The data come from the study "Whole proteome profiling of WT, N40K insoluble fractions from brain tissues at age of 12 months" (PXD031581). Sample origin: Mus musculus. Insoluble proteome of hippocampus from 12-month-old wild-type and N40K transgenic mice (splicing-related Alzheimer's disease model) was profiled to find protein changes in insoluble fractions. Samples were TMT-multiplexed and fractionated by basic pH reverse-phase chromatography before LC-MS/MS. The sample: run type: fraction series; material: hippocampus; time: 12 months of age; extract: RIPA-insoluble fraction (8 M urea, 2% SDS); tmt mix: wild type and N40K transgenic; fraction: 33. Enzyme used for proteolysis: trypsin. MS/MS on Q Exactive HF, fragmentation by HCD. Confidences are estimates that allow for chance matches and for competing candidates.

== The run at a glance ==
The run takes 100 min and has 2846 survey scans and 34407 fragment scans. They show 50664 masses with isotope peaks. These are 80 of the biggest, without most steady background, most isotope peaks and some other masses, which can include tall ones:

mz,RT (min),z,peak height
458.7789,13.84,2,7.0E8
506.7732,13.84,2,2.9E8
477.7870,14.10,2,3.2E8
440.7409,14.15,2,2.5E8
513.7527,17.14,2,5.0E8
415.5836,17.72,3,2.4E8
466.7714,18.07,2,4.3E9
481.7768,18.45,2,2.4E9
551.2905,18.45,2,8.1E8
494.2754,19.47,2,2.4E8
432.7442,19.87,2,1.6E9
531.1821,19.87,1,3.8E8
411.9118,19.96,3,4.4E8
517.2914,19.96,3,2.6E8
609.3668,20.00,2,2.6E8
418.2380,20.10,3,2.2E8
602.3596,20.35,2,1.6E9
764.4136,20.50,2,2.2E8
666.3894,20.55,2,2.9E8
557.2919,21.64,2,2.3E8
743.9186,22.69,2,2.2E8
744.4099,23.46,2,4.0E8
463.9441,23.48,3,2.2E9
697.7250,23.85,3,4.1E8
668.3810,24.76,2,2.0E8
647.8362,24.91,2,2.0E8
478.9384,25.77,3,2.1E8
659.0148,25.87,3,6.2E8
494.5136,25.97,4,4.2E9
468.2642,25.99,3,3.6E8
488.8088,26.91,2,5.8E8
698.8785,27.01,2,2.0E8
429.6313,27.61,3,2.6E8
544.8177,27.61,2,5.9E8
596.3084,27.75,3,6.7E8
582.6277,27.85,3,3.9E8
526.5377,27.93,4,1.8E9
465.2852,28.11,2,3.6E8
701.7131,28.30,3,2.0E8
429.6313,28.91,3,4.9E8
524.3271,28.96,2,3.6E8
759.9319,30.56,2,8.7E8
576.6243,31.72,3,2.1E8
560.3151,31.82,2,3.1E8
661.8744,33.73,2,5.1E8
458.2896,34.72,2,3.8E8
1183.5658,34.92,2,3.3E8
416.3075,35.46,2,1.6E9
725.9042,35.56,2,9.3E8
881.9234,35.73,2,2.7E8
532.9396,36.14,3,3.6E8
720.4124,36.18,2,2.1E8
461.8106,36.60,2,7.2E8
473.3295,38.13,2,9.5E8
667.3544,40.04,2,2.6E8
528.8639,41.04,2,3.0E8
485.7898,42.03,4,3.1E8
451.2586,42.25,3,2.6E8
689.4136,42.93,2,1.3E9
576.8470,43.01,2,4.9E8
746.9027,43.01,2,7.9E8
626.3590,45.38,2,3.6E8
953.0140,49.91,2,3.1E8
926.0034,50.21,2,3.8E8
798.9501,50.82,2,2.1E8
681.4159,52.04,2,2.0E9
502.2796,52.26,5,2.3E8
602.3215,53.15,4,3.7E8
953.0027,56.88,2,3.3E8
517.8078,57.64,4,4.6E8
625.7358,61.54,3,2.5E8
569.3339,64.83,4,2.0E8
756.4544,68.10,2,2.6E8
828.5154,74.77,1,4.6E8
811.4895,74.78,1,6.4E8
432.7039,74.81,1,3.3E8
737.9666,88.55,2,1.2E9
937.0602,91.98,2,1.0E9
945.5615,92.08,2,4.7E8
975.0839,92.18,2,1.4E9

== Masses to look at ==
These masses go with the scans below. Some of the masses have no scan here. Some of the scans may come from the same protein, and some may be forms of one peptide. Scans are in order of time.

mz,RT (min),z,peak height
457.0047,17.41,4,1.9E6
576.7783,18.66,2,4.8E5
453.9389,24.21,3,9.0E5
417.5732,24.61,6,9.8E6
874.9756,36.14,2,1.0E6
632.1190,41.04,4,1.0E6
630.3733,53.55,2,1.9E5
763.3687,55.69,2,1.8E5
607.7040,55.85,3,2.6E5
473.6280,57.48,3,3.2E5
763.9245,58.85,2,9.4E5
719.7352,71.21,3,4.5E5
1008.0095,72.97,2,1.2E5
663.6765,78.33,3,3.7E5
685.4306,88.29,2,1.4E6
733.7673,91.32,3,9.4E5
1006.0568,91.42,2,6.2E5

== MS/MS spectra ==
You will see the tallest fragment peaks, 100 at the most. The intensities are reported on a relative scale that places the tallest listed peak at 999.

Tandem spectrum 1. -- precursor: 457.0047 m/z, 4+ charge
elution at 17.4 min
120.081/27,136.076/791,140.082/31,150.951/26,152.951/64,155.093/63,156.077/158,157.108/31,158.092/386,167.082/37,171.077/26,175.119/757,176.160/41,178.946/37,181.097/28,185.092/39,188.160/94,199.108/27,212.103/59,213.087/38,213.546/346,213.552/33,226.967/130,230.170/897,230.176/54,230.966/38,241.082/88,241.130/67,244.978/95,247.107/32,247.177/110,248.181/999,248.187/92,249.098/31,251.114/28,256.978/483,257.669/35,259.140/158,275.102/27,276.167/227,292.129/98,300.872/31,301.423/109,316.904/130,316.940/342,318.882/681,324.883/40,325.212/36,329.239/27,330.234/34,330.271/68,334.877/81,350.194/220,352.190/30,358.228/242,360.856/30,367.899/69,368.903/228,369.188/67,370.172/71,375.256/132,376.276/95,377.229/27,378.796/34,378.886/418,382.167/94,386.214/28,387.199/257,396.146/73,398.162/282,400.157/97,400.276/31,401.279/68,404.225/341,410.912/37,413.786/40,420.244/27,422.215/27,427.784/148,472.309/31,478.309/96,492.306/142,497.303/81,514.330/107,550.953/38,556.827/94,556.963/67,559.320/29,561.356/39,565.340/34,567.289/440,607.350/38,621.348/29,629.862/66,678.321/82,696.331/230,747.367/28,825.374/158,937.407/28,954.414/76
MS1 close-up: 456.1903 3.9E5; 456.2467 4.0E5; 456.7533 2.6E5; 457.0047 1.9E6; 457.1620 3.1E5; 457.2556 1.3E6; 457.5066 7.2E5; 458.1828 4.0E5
Matched peaks:
mz,ion
175.12,y1
276.17,y2
404.23,y3
567.29,y4
696.33,y5
825.37,y6
954.41,y7
358.23,b1
514.33,b2
257.67,b2++
565.34,b5++
377.23,b5+++
629.86,b6++
420.24,b6+++
157.11,y1-H2O
158.09,y1-NH3
259.14,y2-NH3
386.21,y3-H2O
387.20,y3-NH3
678.32,y5-H2O
497.30,b2-NH3
427.78,b3-NH3++
492.31,b4-NH3++
556.83,b5-NH3++
621.35,b6-NH3++
330.23,a1
136.08,Imm-Y
230.17,cleaved tag
Peptide: [+229.1629]-QRK[+229.1629]EEEYQTR
Confidence: very strong, 99%
Other possibilities: none close
Protein: a variant or close relative of Regulating synaptic membrane exocytosis protein 1 (Rims1, Q99NE5)

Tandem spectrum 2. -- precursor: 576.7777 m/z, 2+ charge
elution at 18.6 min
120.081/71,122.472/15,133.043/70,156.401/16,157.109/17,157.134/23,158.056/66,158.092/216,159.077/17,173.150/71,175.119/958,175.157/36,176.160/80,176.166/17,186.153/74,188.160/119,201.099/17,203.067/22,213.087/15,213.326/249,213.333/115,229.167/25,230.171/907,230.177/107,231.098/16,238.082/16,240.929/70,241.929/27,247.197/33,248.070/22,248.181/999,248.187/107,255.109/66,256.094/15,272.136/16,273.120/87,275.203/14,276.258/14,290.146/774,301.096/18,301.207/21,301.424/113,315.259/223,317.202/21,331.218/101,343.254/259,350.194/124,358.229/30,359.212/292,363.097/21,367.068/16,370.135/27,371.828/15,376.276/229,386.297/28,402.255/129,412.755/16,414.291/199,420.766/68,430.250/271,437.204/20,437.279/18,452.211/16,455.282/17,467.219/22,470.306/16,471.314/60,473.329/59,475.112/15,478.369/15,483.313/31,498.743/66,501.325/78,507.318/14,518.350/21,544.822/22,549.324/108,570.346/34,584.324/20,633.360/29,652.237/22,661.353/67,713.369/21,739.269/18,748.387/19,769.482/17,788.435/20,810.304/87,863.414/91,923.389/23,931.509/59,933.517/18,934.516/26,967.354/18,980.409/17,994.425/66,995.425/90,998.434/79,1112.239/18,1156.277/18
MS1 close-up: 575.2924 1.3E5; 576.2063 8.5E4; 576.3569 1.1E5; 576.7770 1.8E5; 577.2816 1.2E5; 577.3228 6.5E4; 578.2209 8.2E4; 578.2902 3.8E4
Matched peaks:
mz,ion
175.12,y1
290.15,y2
652.24,y5
739.27,y6
370.14,y6++
810.30,y7
343.25,b1
414.29,b2
501.33,b3
661.35,b4
748.39,b5
863.41,b6
157.11,y1-H2O
158.09,y1-NH3
272.14,y2-H2O
273.12,y2-NH3
483.31,b3-H2O
315.26,a1
386.30,a2
473.33,a3
633.36,a4
363.10,int(C[+57.0215]SD)
133.04,Imm-C(cam)
230.17,cleaved tag
Peptide: [+229.1629]-LASC[+57.0215]SDDR
Confidence: strong, 90%
Other possibilities: none close
Protein: Probable cytosolic iron-sulfur protein assembly protein CIAO1 (Ciao1, Q99KN2)

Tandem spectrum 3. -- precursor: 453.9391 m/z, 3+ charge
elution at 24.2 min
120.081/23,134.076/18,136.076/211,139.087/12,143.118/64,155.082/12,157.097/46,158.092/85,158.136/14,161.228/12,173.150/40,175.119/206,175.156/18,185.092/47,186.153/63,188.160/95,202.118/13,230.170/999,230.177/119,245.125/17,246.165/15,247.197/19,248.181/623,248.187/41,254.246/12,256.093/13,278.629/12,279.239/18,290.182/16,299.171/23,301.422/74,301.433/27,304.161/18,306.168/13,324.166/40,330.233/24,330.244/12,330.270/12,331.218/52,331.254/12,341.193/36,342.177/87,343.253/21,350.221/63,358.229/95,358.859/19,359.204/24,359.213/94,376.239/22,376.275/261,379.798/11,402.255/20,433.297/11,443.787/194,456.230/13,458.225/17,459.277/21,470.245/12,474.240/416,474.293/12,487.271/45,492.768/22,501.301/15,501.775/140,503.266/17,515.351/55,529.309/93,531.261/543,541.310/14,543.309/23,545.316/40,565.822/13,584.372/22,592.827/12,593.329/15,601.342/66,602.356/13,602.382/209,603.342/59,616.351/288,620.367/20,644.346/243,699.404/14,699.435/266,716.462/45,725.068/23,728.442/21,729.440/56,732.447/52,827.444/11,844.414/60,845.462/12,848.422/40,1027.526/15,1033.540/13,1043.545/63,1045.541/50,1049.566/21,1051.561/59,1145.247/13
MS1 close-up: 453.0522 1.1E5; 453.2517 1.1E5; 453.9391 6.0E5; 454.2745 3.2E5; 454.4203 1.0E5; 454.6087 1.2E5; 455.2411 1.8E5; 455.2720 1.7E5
Matched peaks:
mz,ion
376.28,y1
716.46,y4
443.79,y6++
501.30,y7++
359.21,b1
474.24,b2
531.26,b3
644.35,b4
492.77,b7++
515.35,y2-NH3
602.38,y3-NH3
699.44,y4-NH3
350.22,y4-NH3++
456.23,b2-H2O
331.22,a1
503.27,a3
616.35,a4
341.19,int(PSR)
230.17,cleaved tag
Peptide: [+229.1629]-EDGIPSRK[+229.1629]
Confidence: strong, 95%
Other possibilities: none close
Protein: MAP/microtubule affinity-regulating kinase 3 (Mark3, Q03141)

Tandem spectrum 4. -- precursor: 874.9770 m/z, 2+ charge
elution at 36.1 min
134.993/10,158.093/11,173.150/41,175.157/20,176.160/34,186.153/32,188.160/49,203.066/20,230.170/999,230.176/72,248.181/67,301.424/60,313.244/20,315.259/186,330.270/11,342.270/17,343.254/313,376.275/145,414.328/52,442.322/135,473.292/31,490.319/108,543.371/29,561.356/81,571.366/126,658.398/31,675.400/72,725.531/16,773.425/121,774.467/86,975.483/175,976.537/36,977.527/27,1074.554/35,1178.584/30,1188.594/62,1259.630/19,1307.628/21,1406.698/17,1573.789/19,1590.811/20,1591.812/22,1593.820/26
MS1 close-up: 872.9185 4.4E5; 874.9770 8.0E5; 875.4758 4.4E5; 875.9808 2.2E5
Matched peaks:
mz,ion
376.28,y1
490.32,y2
561.36,y3
675.40,y4
774.47,y5
1178.58,y9
1307.63,y10
1406.70,y11
343.25,b1
442.32,b2
571.37,b3
658.40,b4
773.43,b5
975.48,b7
1074.55,b8
1188.59,b9
1259.63,b10
473.29,y2-NH3
315.26,a1
414.33,a2
543.37,a3
203.07,int(SD)
230.17,cleaved tag
Peptide: [+229.1629]-LVESDSDVNANK[+229.1629]
Confidence: very strong, 99%
Other possibilities: none close
Protein: Neuron navigator 1 (Nav1, Q8CH77)

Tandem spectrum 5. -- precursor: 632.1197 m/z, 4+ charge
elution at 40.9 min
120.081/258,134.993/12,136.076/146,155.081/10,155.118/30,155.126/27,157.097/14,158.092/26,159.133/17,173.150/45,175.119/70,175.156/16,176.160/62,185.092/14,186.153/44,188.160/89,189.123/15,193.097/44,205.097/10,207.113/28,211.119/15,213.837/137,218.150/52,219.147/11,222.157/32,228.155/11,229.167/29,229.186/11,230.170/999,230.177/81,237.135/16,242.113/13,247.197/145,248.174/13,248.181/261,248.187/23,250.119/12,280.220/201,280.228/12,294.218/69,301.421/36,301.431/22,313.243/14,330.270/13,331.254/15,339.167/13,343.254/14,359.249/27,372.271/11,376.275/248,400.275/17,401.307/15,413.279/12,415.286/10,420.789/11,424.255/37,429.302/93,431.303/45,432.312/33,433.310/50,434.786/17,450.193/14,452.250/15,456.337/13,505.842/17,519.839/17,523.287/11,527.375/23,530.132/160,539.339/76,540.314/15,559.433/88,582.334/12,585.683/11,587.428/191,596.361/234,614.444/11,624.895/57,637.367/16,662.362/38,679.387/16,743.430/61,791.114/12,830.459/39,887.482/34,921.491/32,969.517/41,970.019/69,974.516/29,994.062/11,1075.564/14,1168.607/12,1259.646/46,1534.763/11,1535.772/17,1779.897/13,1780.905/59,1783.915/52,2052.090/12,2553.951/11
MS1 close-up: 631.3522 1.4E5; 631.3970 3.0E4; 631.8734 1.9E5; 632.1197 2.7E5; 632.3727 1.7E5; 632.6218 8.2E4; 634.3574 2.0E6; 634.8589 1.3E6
Matched peaks:
mz,ion
376.28,y1
539.34,y2
596.36,y3
743.43,y4
830.46,y5
887.48,y6
974.52,y7
1075.56,y8
1259.65,y10
969.52,y17++
587.43,b1
294.22,b1++
434.79,b4++
519.84,b6++
359.25,y1-NH3
624.90,b8-NH3++
559.43,a1
242.11,int(PSG)
339.17,int(PPSG)
452.25,int(PPSGI)
523.29,int(PPSGIA)
582.33,int(PSGIAR)
120.08,Imm-F
136.08,Imm-Y
230.17,cleaved tag
970.02,y17++ isotope
Peptide: [+229.1629]-K[+229.1629]PPSGIARPSTSGSFGYK[+229.1629] selected as M+1
Confidence: very strong, 99%
Other possibilities: none close
Protein: Neuron navigator 1 (Nav1, Q8CH77)

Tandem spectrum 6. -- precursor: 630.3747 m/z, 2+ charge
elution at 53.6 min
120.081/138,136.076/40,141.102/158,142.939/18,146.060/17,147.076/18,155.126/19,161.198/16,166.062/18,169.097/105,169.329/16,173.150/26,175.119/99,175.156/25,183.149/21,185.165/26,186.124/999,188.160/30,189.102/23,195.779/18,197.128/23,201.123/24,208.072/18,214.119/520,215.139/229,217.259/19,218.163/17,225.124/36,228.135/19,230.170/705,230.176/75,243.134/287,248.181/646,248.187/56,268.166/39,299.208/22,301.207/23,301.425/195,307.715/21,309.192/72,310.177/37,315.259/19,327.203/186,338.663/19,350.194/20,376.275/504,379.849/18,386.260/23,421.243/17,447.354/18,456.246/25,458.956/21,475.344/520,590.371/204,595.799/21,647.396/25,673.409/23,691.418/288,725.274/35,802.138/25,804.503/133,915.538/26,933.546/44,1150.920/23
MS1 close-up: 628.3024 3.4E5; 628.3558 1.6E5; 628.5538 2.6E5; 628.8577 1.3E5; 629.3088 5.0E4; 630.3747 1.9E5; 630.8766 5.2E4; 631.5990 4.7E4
Matched peaks:
mz,ion
376.28,y1
475.34,y2
590.37,y3
691.42,y4
804.50,y5
933.55,y6
214.12,b2
327.20,b3
456.25,b4
673.41,y4-H2O
915.54,y6-H2O
309.19,b3-H2O
310.18,b3-NH3
186.12,a2
299.21,a3
197.13,int(LT-H2O)
215.14,int(LT)
225.12,int(LE-H2O)
243.13,int(LE)
230.17,cleaved tag
Peptide: NVLELTDVK[+229.1629]
Confidence: very strong, 99%
Other possibilities: none close
Protein: Receptor-type tyrosine-protein phosphatase S (Ptprs, B0V2N1)

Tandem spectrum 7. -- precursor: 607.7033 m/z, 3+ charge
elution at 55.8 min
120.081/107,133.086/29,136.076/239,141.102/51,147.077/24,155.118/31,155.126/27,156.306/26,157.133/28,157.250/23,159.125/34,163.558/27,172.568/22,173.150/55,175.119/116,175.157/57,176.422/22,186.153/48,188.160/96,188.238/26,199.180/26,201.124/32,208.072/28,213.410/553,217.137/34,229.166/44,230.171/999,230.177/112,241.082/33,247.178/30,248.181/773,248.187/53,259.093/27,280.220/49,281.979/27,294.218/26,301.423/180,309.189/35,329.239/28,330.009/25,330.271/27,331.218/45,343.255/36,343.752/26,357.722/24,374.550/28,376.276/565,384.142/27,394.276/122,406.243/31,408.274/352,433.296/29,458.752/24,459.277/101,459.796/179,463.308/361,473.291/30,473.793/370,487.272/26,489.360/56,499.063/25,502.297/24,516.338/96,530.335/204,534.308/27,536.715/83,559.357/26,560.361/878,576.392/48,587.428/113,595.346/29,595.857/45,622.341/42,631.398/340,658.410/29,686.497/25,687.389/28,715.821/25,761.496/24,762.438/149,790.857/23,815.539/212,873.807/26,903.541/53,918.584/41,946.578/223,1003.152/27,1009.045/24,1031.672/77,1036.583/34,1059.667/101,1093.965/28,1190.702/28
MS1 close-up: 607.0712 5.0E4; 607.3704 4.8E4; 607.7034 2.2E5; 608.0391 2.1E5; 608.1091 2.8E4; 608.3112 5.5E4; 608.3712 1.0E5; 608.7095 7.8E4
Matched peaks:
mz,ion
376.28,y1
463.31,y2
560.36,y3
631.40,y4
762.44,y5
587.43,b1
294.22,b1++
686.50,b2
343.75,b2++
815.54,b3
408.27,b3++
946.58,b4
473.79,b4++
1059.67,b5
530.34,b5++
1190.70,b6
595.86,b6++
918.58,a4
1031.67,a5
230.17,cleaved tag
Peptide: [+229.1629]-K[+229.1629]VEMLMAPSK[+229.1629]
Confidence: very strong, 99%
Other possibilities: none close
Protein: Kinectin (Ktn1, Q61595)

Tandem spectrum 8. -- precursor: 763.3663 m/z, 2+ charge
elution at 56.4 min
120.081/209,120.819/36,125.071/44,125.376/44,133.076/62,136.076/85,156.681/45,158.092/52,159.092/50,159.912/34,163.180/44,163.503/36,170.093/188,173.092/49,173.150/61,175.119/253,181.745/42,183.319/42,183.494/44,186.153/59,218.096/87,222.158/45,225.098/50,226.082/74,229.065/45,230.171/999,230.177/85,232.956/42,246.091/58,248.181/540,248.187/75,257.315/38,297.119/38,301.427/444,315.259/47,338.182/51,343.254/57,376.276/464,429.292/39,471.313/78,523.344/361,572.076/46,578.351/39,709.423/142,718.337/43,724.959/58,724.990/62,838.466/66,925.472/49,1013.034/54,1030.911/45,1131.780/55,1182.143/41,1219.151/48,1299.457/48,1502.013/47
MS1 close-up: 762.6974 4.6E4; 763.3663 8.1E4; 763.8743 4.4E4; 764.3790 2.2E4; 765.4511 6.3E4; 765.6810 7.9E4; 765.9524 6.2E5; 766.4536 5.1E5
Matched peaks: no assignments
Peptide: none found

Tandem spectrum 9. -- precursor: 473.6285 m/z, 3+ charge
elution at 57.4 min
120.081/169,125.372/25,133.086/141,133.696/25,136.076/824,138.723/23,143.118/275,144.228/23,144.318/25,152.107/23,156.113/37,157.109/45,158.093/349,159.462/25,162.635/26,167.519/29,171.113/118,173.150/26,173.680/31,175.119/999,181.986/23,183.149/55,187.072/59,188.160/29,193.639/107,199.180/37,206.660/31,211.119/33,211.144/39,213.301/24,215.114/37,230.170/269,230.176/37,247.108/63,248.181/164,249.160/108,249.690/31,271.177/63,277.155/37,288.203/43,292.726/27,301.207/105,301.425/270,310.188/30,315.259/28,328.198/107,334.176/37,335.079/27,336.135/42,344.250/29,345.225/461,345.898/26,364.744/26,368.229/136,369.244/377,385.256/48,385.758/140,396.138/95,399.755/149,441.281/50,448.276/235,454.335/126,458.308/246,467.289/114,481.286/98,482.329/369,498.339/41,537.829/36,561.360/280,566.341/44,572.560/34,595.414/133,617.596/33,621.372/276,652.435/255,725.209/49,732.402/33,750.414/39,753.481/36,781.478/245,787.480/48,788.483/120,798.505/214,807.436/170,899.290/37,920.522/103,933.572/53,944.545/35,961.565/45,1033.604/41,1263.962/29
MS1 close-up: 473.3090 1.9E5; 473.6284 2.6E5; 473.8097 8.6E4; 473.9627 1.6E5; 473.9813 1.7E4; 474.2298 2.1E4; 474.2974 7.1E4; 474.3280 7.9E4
Matched peaks:
mz,ion
175.12,y1
288.20,y2
345.23,y3
458.31,y4
621.37,y5
750.41,y6
807.44,y7
920.52,y8
1033.60,y9
193.64,b1++
798.51,b5
399.76,b5++
961.57,b6
481.29,b6++
537.83,b7++
566.34,b8++
157.11,y1-H2O
158.09,y1-NH3
271.18,y2-NH3
328.20,y3-NH3
441.28,y4-NH3
732.40,y6-H2O
482.33,b2-NH3
595.41,b3-NH3
652.44,b4-NH3
781.48,b5-NH3
944.55,b6-NH3
933.57,a6
143.12,int(LG-CO)
171.11,int(LG)
187.07,int(GE)
249.16,int(YI-CO)
277.16,int(YI)
334.18,int(YIG)
136.08,Imm-Y
230.17,cleaved tag
Peptide: [+229.1629]-RLLGEYIGIR
Confidence: very strong, 99%
Other possibilities: none close
Protein: Uncharacterized protein C2orf80 homolog (Q8C3M9)

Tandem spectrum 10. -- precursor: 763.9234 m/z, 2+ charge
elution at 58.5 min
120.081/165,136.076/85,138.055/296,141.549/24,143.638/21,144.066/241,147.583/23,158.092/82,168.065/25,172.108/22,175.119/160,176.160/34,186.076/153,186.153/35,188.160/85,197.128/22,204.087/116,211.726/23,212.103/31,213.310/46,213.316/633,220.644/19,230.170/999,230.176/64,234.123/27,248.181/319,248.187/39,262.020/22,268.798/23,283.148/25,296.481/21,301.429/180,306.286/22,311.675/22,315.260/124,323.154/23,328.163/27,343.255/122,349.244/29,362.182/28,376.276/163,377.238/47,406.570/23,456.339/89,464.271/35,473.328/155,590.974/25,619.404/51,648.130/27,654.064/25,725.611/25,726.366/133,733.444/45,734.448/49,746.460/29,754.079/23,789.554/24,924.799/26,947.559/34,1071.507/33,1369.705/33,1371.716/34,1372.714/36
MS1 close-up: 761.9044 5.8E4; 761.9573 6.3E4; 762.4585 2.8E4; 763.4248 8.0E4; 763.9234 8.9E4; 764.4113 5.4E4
Matched peaks: no assignments
Peptide: unidentified

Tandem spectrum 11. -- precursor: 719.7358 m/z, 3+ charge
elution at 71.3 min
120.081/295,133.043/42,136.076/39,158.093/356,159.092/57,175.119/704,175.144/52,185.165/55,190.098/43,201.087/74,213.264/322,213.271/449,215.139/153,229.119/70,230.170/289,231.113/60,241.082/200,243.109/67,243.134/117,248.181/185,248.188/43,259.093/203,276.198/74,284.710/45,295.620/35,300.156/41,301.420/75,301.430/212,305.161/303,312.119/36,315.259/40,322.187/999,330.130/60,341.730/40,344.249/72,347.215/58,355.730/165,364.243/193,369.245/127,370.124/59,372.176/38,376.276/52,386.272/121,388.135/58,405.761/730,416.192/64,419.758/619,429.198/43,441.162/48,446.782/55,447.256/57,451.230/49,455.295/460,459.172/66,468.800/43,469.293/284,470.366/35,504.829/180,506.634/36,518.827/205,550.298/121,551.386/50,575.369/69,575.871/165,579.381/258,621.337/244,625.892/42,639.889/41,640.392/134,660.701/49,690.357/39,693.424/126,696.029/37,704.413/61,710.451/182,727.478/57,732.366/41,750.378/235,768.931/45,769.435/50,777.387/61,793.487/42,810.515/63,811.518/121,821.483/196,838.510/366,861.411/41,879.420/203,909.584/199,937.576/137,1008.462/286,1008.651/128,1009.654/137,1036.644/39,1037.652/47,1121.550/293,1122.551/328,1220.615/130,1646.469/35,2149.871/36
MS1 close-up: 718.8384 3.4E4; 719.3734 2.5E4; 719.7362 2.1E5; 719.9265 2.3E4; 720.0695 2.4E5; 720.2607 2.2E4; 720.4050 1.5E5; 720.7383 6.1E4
Matched peaks:
mz,ion
175.12,y1
322.19,y2
451.23,y3
550.30,y4
621.34,y5
750.38,y6
879.42,y7
1008.46,y8
1121.55,y9
1220.62,y10
386.27,b1
710.45,b4
355.73,b4++
838.51,b5
419.76,b5++
937.58,b6
469.29,b6++
1036.64,b7
518.83,b7++
575.37,b8++
639.89,b9++
704.41,b10++
768.93,b11++
158.09,y1-NH3
305.16,y2-NH3
732.37,y6-H2O
861.41,y7-H2O
579.38,b3-NH3
693.42,b4-NH3
347.22,b4-NH3++
821.48,b5-NH3
810.52,a5
909.58,a6
1008.65,a7
201.09,int(EA)
215.14,int(LE-CO)
229.12,int(VE)
241.08,int(EE-H2O)
243.11,int(NQ)
243.13,int(LE)
259.09,int(EE)
300.16,int(EAV)
312.12,int(EEA-H2O)
330.13,int(EEA)
370.12,int(EEE-H2O)
372.18,int(LEE)
388.14,int(EEE)
429.20,int(EEAV)
459.17,int(EEEA)
120.08,Imm-F
230.17,cleaved tag
769.44,b11++ isotope
1009.65,a7 isotope
1037.65,b7 isotope
1122.55,y9 isotope
Peptide: [+229.1629]-RPINQVVLEEEAVEFR
Confidence: very strong, 99%
Other possibilities: none close
Protein: Roundabout homolog 2 (Robo2, Q7TPD3)

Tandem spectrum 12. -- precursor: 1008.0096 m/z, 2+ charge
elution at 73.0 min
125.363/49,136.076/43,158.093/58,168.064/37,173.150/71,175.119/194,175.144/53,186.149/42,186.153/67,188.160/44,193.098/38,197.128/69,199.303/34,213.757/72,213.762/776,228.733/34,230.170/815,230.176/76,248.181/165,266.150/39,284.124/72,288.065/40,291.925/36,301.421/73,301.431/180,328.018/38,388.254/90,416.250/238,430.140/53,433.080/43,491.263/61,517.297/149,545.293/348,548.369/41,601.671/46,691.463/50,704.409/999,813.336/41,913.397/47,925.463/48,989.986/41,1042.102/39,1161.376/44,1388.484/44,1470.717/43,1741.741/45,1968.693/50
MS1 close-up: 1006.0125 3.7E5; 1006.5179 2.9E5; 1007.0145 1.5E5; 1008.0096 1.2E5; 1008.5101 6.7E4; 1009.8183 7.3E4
Matched peaks:
mz,ion
175.12,y1
704.41,y6
1470.72,y14
416.25,b1
545.29,b2
925.46,b6
158.09,y1-NH3
491.26,y4-NH3
388.25,a1
517.30,a2
266.15,int(PPA)
284.12,int(PAD)
136.08,Imm-Y
230.17,cleaved tag
Peptide: [+229.1629]-WEPPADAAEDPVLGYR
Confidence: strong, 90%
Other possibilities: none close
Protein: Receptor-type tyrosine-protein phosphatase S (Ptprs, B0V2N1)

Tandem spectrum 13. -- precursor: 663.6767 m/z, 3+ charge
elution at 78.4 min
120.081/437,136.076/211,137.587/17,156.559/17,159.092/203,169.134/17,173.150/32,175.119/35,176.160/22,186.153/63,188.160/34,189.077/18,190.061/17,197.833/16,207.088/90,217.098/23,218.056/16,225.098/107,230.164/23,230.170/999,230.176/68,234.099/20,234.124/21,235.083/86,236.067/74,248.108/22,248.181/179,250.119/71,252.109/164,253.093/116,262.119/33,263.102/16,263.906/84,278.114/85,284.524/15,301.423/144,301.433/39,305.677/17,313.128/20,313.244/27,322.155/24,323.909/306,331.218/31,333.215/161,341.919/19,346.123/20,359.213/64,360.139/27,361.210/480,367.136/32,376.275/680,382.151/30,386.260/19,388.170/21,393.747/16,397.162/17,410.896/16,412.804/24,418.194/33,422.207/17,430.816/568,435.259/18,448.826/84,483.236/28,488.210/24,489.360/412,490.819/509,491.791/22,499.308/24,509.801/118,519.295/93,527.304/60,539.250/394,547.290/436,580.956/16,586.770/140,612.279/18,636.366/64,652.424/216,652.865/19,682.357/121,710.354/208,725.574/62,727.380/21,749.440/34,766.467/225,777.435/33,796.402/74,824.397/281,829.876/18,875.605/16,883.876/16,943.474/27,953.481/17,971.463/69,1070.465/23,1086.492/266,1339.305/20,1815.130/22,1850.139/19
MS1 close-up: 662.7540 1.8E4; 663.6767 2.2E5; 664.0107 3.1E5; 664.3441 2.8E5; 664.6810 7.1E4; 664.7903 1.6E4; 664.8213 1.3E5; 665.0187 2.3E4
Matched peaks:
mz,ion
376.28,y1
489.36,y2
652.42,y3
766.47,y4
361.21,b1
547.29,b2
710.35,b3
824.40,b4
971.46,b5
1086.49,b6
612.28,b7++
749.44,y4-NH3
333.22,a1
519.30,a2
682.36,a3
796.40,a4
943.47,a5
225.10,int(DH-CO)
234.12,int(NF-CO)
250.12,int(YN-CO)
252.11,int(HN)
253.09,int(DH)
262.12,int(NF)
263.10,int(FD)
278.11,int(YN)
367.14,int(DHN)
120.08,Imm-F
136.08,Imm-Y
159.09,Imm-W
230.17,cleaved tag
Peptide: [+229.1629]-MWYNFDHNYLK[+229.1629]
Confidence: very strong, 99%
Other possibilities: none close
Protein: Sodium/hydrogen exchanger 6 (Slc9a6, A1L3P4)

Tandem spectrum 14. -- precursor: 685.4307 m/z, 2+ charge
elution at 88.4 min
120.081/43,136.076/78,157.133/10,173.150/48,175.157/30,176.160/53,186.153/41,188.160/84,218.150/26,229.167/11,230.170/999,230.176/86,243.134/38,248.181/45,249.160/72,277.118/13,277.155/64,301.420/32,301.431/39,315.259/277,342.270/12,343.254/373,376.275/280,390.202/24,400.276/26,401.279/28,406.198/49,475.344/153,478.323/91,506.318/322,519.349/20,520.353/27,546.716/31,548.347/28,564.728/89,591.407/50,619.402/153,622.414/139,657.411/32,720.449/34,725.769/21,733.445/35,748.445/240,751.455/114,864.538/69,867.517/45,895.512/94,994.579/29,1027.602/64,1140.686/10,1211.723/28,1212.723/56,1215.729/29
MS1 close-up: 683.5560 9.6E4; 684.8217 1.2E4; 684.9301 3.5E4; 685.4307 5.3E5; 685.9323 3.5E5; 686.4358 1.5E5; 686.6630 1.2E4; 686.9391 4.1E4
Matched peaks:
mz,ion
376.28,y1
475.34,y2
622.41,y3
751.46,y4
864.54,y5
1027.60,y6
343.25,b1
506.32,b2
619.40,b3
748.45,b4
895.51,b5
994.58,b6
733.45,y4-H2O
315.26,a1
478.32,a2
591.41,a3
720.45,a4
867.52,a5
243.13,int(IE)
249.16,int(YI-CO)
277.12,int(EF)
277.16,int(YI)
390.20,int(IEF)
406.20,int(YIE)
120.08,Imm-F
136.08,Imm-Y
230.17,cleaved tag
Peptide: [+229.1629]-LYIEFVK[+229.1629]
Confidence: very strong, 99%
Other possibilities: none close
Protein: Malectin (Mlec, Q6ZQI3)

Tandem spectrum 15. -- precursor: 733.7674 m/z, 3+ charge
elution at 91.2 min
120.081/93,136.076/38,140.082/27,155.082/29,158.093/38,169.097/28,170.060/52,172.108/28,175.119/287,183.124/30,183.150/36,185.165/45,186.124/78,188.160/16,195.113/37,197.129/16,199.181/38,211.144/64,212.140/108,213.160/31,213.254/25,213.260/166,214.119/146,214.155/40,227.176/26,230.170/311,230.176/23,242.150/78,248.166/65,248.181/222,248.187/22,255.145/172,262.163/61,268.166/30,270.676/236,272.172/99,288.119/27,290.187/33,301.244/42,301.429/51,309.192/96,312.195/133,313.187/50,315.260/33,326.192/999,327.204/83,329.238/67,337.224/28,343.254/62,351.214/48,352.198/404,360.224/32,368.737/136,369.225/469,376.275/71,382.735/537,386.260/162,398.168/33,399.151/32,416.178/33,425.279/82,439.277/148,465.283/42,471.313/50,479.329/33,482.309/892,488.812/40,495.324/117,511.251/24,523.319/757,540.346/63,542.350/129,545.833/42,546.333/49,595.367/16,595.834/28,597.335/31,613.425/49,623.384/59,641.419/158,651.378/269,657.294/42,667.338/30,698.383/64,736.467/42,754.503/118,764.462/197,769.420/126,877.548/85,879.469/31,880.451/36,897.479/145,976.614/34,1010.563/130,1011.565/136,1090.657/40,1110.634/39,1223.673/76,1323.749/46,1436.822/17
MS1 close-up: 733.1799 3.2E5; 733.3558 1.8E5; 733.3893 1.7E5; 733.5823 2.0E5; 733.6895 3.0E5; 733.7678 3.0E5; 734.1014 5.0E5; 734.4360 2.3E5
Matched peaks:
mz,ion
175.12,y1
272.17,y2
369.23,y3
482.31,y4
597.34,y5
698.38,y6
769.42,y7
897.48,y8
1010.56,y9
1223.67,y11
329.24,b1
386.26,b2
523.32,b3
262.16,b3++
651.38,b4
326.19,b4++
764.46,b5
382.74,b5++
877.55,b6
439.28,b6++
976.61,b7
488.81,b7++
1090.66,b8
545.83,b8++
595.37,b9++
158.09,y1-NH3
255.15,y2-NH3
351.21,y3-H2O
352.20,y3-NH3
465.28,y4-NH3
879.47,y8-H2O
880.45,y8-NH3
301.24,a1
495.32,a3
623.38,a4
736.47,a5
183.15,int(LP-CO)
185.17,int(IV-CO)
186.12,int(VN-CO)
195.11,int(PP)
199.18,int(LI-CO)
211.14,int(LP)
213.16,int(IV)
214.12,int(VN)
214.16,int(QL-CO)
227.18,int(LI)
242.15,int(QL)
288.12,int(ATD)
313.19,int(VNV)
327.20,int(IVN)
416.18,int(QATD)
230.17,cleaved tag
546.33,b8++ isotope
1011.57,y9 isotope
Peptide: [+229.1629]-VGHQLIVNVLQATDLPPR
Confidence: very strong, 99%
Other possibilities: none close
Protein: Regulating synaptic membrane exocytosis protein 1 (Rims1, Q99NE5)

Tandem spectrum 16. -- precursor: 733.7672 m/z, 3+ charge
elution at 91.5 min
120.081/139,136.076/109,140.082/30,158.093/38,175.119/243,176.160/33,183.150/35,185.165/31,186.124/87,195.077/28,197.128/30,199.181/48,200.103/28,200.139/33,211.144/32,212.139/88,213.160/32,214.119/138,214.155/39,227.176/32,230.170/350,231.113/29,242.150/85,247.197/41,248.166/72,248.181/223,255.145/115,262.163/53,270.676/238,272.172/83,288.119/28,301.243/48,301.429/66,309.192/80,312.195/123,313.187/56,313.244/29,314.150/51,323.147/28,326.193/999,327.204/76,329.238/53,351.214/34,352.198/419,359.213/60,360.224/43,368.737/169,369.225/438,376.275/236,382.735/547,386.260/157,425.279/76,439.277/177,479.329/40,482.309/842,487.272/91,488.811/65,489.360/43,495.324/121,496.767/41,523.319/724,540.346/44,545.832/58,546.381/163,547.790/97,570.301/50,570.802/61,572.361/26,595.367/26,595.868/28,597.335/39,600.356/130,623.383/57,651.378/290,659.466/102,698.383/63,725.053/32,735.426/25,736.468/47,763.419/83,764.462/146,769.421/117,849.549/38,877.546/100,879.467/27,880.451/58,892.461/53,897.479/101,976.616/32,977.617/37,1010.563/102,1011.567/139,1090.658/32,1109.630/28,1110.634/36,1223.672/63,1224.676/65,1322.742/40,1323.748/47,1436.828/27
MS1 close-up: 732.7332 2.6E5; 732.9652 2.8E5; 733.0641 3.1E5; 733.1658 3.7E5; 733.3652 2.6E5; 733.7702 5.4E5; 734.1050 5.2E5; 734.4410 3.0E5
The same precursor as scan 15 and at about the same time. The peaks in common include that scan's y3, y4, y5, y6, y7, y8, y9 and y11.
Matched peaks:
mz,ion
175.12,y1
272.17,y2
369.23,y3
482.31,y4
597.34,y5
698.38,y6
769.42,y7
897.48,y8
1010.56,y9
1109.63,y10
1223.67,y11
1322.74,y12
329.24,b1
386.26,b2
523.32,b3
262.16,b3++
651.38,b4
326.19,b4++
764.46,b5
382.74,b5++
877.55,b6
439.28,b6++
976.62,b7
488.81,b7++
1090.66,b8
545.83,b8++
595.37,b9++
158.09,y1-NH3
255.15,y2-NH3
351.21,y3-H2O
352.20,y3-NH3
879.47,y8-H2O
880.45,y8-NH3
301.24,a1
495.32,a3
623.38,a4
736.47,a5
849.55,a6
183.15,int(LP-CO)
185.17,int(IV-CO)
186.12,int(VN-CO)
199.18,int(LI-CO)
200.10,int(QA)
211.14,int(LP)
213.16,int(IV)
214.12,int(VN)
214.16,int(QL-CO)
227.18,int(LI)
242.15,int(QL)
288.12,int(ATD)
313.19,int(VNV)
323.15,int(GHQ)
327.20,int(IVN)
230.17,cleaved tag
595.87,b9++ isotope
977.62,b7 isotope
1110.63,y10 isotope
1224.68,y11 isotope
1323.75,y12 isotope
Peptide: [+229.1629]-VGHQLIVNVLQATDLPPR
Confidence: very strong, 99%
Other possibilities: none close
Protein: Regulating synaptic membrane exocytosis protein 1 (Rims1, Q99NE5)

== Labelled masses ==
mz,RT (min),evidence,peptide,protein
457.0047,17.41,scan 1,[+229.1629]-QRK[+229.1629]EEEYQTR,a variant or close relative of Rims1
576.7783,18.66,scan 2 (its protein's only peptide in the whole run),[+229.1629]-LASC[+57.0215]SDDR,Ciao1 (rests on one peptide)
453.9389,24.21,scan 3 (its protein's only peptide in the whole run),[+229.1629]-EDGIPSRK[+229.1629],Mark3 (rests on one peptide)
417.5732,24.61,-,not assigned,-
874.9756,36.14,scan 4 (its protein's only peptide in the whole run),[+229.1629]-LVESDSDVNANK[+229.1629],Nav1 (rests on one peptide)
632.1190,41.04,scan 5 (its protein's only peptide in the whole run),[+229.1629]-K[+229.1629]PPSGIARPSTSGSFGYK[+229.1629] selected as M+1,Nav1 (rests on one peptide)
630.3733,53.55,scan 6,NVLELTDVK[+229.1629],Ptprs
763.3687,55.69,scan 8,not assigned,-
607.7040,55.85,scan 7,[+229.1629]-K[+229.1629]VEMLMAPSK[+229.1629],Ktn1
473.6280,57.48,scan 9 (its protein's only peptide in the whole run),[+229.1629]-RLLGEYIGIR,Uncharacterized protein C2orf80 homolog (Q8C3M9) (rests on one peptide)
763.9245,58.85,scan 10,not assigned,-
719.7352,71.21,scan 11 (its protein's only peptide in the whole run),[+229.1629]-RPINQVVLEEEAVEFR,Robo2 (rests on one peptide)
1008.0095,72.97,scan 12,[+229.1629]-WEPPADAAEDPVLGYR,Ptprs
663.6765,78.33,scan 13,[+229.1629]-MWYNFDHNYLK[+229.1629],Slc9a6
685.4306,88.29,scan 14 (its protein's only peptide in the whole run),[+229.1629]-LYIEFVK[+229.1629],Mlec (rests on one peptide)
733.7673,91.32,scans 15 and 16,[+229.1629]-VGHQLIVNVLQATDLPPR,Rims1
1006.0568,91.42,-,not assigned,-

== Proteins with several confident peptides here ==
- Scans 1, 15 and 16: 2 peptides of Regulating synaptic membrane exocytosis protein 1 (Rims1, Q99NE5) or of its close relatives.
- Scans 4 and 5: 2 peptides of Neuron navigator 1 (Nav1, Q8CH77). These scans cover residues 594-611 and 1696-1707 of its 1875 residues.
- Scans 6 and 12: 2 peptides of Receptor-type tyrosine-protein phosphatase S (Ptprs, B0V2N1). These scans cover residues 283-291 and 830-845 of its 1907 residues.